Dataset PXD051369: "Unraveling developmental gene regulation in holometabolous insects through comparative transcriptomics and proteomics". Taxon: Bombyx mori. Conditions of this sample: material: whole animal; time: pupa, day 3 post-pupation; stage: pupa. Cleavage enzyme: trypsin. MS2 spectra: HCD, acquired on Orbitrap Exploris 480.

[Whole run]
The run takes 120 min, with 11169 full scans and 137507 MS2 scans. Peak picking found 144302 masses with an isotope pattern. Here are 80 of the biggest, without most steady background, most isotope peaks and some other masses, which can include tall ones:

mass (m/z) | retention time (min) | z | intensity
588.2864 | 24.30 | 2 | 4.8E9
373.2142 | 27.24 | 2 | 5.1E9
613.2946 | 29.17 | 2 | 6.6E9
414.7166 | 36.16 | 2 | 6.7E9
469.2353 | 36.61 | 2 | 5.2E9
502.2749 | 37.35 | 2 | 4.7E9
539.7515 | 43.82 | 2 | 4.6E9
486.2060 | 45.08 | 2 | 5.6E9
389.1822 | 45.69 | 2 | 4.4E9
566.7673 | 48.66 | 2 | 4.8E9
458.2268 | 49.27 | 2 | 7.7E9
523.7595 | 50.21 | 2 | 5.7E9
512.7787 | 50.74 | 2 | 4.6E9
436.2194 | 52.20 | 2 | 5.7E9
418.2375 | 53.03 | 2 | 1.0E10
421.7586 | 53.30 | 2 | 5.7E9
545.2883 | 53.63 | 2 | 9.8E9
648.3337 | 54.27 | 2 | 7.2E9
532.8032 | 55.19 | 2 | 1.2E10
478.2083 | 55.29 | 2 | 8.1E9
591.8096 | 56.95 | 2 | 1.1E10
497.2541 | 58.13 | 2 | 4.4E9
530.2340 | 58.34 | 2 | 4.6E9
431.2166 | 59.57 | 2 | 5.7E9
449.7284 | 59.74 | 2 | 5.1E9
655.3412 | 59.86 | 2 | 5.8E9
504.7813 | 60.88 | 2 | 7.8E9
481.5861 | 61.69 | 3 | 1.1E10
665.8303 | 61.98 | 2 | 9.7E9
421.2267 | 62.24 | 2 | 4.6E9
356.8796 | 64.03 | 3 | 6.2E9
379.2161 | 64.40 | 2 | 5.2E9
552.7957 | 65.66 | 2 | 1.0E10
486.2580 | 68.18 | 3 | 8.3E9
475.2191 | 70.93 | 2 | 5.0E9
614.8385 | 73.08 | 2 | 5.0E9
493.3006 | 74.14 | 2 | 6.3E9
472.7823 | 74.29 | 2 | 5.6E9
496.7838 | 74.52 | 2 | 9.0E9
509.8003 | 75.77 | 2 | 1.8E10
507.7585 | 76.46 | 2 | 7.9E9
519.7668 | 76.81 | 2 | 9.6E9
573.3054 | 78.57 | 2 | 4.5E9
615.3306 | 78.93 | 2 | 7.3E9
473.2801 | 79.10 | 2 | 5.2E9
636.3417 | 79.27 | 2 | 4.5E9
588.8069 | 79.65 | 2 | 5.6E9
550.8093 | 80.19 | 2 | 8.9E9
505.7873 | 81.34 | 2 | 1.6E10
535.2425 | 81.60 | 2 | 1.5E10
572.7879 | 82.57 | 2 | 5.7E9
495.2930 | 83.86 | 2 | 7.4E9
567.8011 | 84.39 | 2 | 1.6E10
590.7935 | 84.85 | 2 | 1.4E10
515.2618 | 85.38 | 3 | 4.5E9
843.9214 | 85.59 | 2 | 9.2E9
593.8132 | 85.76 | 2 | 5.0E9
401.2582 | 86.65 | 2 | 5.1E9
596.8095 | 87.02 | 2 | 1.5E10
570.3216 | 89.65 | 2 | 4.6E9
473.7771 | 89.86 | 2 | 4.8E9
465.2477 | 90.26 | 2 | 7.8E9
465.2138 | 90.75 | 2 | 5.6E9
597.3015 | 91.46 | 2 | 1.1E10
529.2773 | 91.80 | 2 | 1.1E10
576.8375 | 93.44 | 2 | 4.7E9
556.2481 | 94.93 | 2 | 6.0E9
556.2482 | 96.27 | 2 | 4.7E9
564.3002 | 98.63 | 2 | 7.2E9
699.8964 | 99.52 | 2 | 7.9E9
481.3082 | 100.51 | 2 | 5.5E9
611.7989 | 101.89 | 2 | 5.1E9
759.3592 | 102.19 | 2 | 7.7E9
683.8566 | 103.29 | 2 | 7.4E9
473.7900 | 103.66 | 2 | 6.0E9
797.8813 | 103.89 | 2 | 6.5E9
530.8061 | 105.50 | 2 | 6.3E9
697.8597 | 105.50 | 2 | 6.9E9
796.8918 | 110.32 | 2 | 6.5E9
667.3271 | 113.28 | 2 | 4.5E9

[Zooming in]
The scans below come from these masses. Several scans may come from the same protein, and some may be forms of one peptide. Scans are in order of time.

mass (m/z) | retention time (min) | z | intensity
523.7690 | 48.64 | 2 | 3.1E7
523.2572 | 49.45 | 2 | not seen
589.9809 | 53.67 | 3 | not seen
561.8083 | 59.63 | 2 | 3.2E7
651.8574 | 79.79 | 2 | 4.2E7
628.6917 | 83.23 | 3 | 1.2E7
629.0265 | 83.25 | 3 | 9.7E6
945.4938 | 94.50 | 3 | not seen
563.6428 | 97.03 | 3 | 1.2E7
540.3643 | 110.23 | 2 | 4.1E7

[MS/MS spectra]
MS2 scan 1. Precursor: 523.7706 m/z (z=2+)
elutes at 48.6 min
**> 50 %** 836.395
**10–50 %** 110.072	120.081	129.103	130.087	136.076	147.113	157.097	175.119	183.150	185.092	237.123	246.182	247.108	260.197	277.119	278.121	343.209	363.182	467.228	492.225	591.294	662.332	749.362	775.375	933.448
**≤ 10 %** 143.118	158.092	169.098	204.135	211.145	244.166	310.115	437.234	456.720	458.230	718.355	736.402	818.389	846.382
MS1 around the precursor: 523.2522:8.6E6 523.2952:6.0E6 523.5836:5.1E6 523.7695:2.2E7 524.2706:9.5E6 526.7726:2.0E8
Peak identities: y1+ +R at 175.119, y3+ +GM at 363.182, y4+ +E at 492.225, y5+ +V at 591.294, y6+ +A at 662.332, y7+ +S at 749.362, y8+ +S at 836.395, y9+ +P at 933.448, y9++ at 467.228, b2+ +LP at 211.145, y1-NH3+ at 158.092, y8-H2O+ at 818.389, a2+ at 183.150, internal PS-CO at 157.097, internal PS at 185.092
Proposed peptides:
1. LPSSAVEGMR | confident

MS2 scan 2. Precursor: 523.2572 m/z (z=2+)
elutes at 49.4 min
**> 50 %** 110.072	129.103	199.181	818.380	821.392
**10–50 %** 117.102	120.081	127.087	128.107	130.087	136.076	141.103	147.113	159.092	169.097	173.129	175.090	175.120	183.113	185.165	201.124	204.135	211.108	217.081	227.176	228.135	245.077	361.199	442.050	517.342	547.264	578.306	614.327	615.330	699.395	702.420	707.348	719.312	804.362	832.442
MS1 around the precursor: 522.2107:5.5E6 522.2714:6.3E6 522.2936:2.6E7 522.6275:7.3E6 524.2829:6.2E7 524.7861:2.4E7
Peak identities: y1+ +R at 175.120, y2+ +W at 361.199, y4+ +GE at 547.264, y6+ +GD at 719.312, y7+ +V at 818.380, b2+ +VQ at 228.135, b2-NH3+ at 211.108, immonium W at 159.092
Proposed peptides:
1. VQVGDGEWR | fairly confident

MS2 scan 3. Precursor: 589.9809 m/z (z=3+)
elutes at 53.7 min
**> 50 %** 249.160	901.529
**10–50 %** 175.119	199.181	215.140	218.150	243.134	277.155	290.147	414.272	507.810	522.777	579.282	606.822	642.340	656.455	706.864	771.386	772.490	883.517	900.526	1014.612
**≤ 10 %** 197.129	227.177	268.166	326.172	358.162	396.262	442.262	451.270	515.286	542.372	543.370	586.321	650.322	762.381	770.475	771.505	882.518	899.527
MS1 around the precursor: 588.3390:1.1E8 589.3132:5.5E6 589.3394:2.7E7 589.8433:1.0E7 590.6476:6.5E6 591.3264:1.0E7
Peak identities: y1+ +R at 175.119, y9++ at 522.777, y11++ +PA at 606.822, y12++ +A at 642.340, y13++ +E at 706.864, y14++ +E at 771.386, b2+ +II at 227.177, y14-H2O++ at 762.381, a2+ at 199.181, internal PGL at 268.166
Proposed peptides:
1. IIEEAPAPGLSEETRR | fairly confident

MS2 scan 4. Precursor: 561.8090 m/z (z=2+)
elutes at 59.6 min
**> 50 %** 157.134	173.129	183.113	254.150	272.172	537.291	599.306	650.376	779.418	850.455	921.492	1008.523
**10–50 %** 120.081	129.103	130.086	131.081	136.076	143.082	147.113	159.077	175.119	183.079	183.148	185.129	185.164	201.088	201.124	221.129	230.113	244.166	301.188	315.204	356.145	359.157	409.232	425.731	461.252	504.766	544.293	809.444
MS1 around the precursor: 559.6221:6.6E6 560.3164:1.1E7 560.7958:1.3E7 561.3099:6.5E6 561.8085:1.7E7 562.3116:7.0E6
Peak identities: y1+ +K at 147.113, y2+ +P at 244.166, y5+ +PEE at 599.306, y7+ +PL at 809.444, b2+ +AL at 185.129, y1-H2O+ at 129.103, y1-NH3+ at 130.086, a2+ at 157.134
Proposed peptides:
1. ALEPLPEEPK | confident

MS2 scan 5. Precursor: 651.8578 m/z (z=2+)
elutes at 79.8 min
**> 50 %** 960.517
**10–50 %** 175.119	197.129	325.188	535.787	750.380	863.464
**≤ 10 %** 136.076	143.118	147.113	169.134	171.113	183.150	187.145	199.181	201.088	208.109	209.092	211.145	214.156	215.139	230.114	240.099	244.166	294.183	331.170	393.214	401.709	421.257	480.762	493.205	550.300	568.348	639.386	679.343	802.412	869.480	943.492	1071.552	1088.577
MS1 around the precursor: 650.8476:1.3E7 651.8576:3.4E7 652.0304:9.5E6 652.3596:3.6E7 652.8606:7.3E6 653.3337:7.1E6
Peak identities: y1+ +R at 175.119, y3+ +FV at 421.257, y4+ +E at 550.300, y5+ +E at 679.343, y6+ +A at 750.380, y7+ +I at 863.464, y8+ +P at 960.517, y8++ at 480.762, y9+ +Q at 1088.577, b2+ +LT at 215.139, y5-H2O++ at 331.170, y8-NH3+ at 943.492, y9-NH3+ at 1071.552, y9-H2O++ at 535.787, b2-H2O+ at 197.129, b3-H2O+ at 325.188, a2+ at 187.145, internal PI-CO at 183.150, internal AE at 201.088, internal PI at 211.145, internal TQ at 230.114
Proposed peptides:
1. LTQPIAEEFVR | confident

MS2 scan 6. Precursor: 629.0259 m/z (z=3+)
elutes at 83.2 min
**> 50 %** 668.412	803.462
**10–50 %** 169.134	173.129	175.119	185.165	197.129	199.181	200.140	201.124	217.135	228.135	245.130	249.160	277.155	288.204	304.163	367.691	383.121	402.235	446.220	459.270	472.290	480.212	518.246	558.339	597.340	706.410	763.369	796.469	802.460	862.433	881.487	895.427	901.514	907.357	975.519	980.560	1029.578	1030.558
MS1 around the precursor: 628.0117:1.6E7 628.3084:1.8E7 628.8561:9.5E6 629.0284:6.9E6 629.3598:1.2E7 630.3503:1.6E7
Peak identities: y1+ +R at 175.119, y4+ +VTP at 472.290, y6+ +PV at 668.412, y7+ +Q at 796.469, b7+ at 862.433, b8+ +L at 975.519, y4-NH3++ at 228.135, a2+ at 185.165
Proposed peptides:
1. VLDYKNELIQPVVTPR as its M+1 isotope | fairly confident

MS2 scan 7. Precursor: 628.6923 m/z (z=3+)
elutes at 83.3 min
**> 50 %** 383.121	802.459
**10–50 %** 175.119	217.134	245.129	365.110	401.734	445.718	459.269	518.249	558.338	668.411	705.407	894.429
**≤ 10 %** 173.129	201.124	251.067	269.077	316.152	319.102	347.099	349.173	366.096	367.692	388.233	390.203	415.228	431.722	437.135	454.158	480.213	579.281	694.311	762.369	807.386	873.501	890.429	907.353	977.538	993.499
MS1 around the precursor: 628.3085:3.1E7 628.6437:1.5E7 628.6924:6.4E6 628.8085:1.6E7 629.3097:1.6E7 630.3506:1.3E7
Peak identities: y1+ +R at 175.119, y6+ at 668.411, b7++ at 431.722
Proposed peptides:
1. VLDYKNELIQPVVTPR | tentative
2. ELIRLETEARIVAQDK | doubtful

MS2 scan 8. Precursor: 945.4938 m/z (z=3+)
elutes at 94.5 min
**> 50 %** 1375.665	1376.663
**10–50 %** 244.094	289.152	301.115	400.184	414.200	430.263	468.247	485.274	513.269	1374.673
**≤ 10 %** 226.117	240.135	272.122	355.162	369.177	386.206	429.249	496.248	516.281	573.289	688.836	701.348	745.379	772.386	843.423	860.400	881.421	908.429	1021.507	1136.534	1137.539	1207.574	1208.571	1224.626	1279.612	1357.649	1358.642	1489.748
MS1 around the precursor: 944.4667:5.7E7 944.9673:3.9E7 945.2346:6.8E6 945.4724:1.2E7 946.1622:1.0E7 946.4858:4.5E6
Peak identities: no ion series assigned
Proposed peptides: no reliable match
Part of the spectrum fits: VGDQLPAADLFEDSPANK (2+, m/z 943.96): b3+ at 272.122, b4+ at 400.184, y4+ at 429.249, b5+ at 513.269, y5+ at 516.281

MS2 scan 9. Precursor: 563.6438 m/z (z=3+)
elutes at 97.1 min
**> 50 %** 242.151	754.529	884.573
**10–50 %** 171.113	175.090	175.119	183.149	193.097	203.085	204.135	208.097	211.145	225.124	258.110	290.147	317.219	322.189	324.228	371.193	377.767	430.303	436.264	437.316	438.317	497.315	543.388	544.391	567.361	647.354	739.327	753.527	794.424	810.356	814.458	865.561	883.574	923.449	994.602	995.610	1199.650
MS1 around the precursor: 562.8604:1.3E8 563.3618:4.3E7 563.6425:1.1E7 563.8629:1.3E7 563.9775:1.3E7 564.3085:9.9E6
Peak identities: y1+ +R at 175.119, y6+ at 814.458, y11+ at 1199.650, b2+ +AV at 171.113
Proposed peptides:
1. AVGYVGAGTVEFILHR | fairly confident
Probably co-isolated: LQEPILLLGK (2+, m/z 562.36): y2+ at 204.135, b2+ at 242.151, y3+ at 317.219, b3+ at 371.193, y4+ at 430.303, y5+ at 543.388, y7+ at 753.527

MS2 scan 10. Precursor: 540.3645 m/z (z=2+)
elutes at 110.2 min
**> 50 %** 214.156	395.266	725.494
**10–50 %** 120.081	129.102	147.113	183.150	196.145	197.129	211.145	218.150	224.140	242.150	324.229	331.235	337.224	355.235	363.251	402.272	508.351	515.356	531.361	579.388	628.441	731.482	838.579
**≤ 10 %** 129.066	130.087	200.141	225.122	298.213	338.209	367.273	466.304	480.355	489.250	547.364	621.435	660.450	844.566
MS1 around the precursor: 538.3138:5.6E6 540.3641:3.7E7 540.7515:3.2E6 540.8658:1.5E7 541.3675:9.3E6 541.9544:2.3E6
Peak identities: y1+ +K at 147.113, y2+ +A at 218.150, y3+ +I at 331.235, y4+ +A at 402.272, y5+ +L at 515.356, y6+ +L at 628.441, y7+ +P at 725.494, y7++ at 363.251, y8+ +L at 838.579, b2+ +QL at 242.150, b3+ +L at 355.235, y1-H2O+ at 129.102, y1-NH3+ at 130.087, y2-H2O+ at 200.141, b2-H2O+ at 224.140, b2-NH3+ at 225.122, b3-H2O+ at 337.224, b3-NH3+ at 338.209, b5-H2O+ at 547.364, b6-H2O+ at 660.450, b7-H2O+ at 731.482, b8-H2O+ at 844.566, a2+ at 214.156, precursor-H2O++ at 531.361, internal LP-CO at 183.150, internal LP at 211.145, internal LLA at 298.213, internal LLP at 324.229, internal PLLA at 395.266, internal PLLAI at 508.351, internal PLLAIA at 579.388
Proposed peptides:
1. QLLPLLAIAK | confident

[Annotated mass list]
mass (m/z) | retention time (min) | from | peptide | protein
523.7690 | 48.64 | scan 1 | LPSSAVEGMR | Osiris 9 (A0A8R2M8U0)
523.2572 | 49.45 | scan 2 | VQVGDGEWR | Methylcrotonoyl-CoA carboxylase subunit alpha, mitochondrial (A0A8R2AL20)
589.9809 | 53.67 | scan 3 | IIEEAPAPGLSEETRR | Methylcrotonoyl-CoA carboxylase subunit alpha, mitochondrial (A0A8R2AL20)
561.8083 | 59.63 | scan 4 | ALEPLPEEPK | Osiris 9 (A0A8R2M8U0)
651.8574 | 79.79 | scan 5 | LTQPIAEEFVR | Methylcrotonoyl-CoA carboxylase subunit alpha, mitochondrial (A0A8R2AL20)
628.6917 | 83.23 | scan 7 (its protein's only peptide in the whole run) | VLDYKNELIQPVVTPR (uncertain) | Guanine deaminase (A0A8R2APH5), if the peptide is right (rests on one peptide)
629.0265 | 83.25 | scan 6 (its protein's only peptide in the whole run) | VLDYKNELIQPVVTPR as its M+1 isotope | Guanine deaminase (A0A8R2APH5) (rests on one peptide)
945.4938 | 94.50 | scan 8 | unlabelled | -
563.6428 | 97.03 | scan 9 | AVGYVGAGTVEFILHR | Methylcrotonoyl-CoA carboxylase subunit alpha, mitochondrial (A0A8R2AL20)
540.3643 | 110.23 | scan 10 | QLLPLLAIAK | Osiris 9 (A0A8R2M8U0)

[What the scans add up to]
- Scans 1, 4 and 10: 3 peptides of Osiris 9 (100190962, A0A8R2M8U0). These scans cover residues 319-328, 355-364 and 379-388 of its 476 residues.
- Scans 2, 3, 5 and 9: 4 peptides of Methylcrotonoyl-CoA carboxylase subunit alpha, mitochondrial (A0A8R2AL20). These scans cover residues 272-287, 299-314, 393-403 and 562-570 of its 708 residues.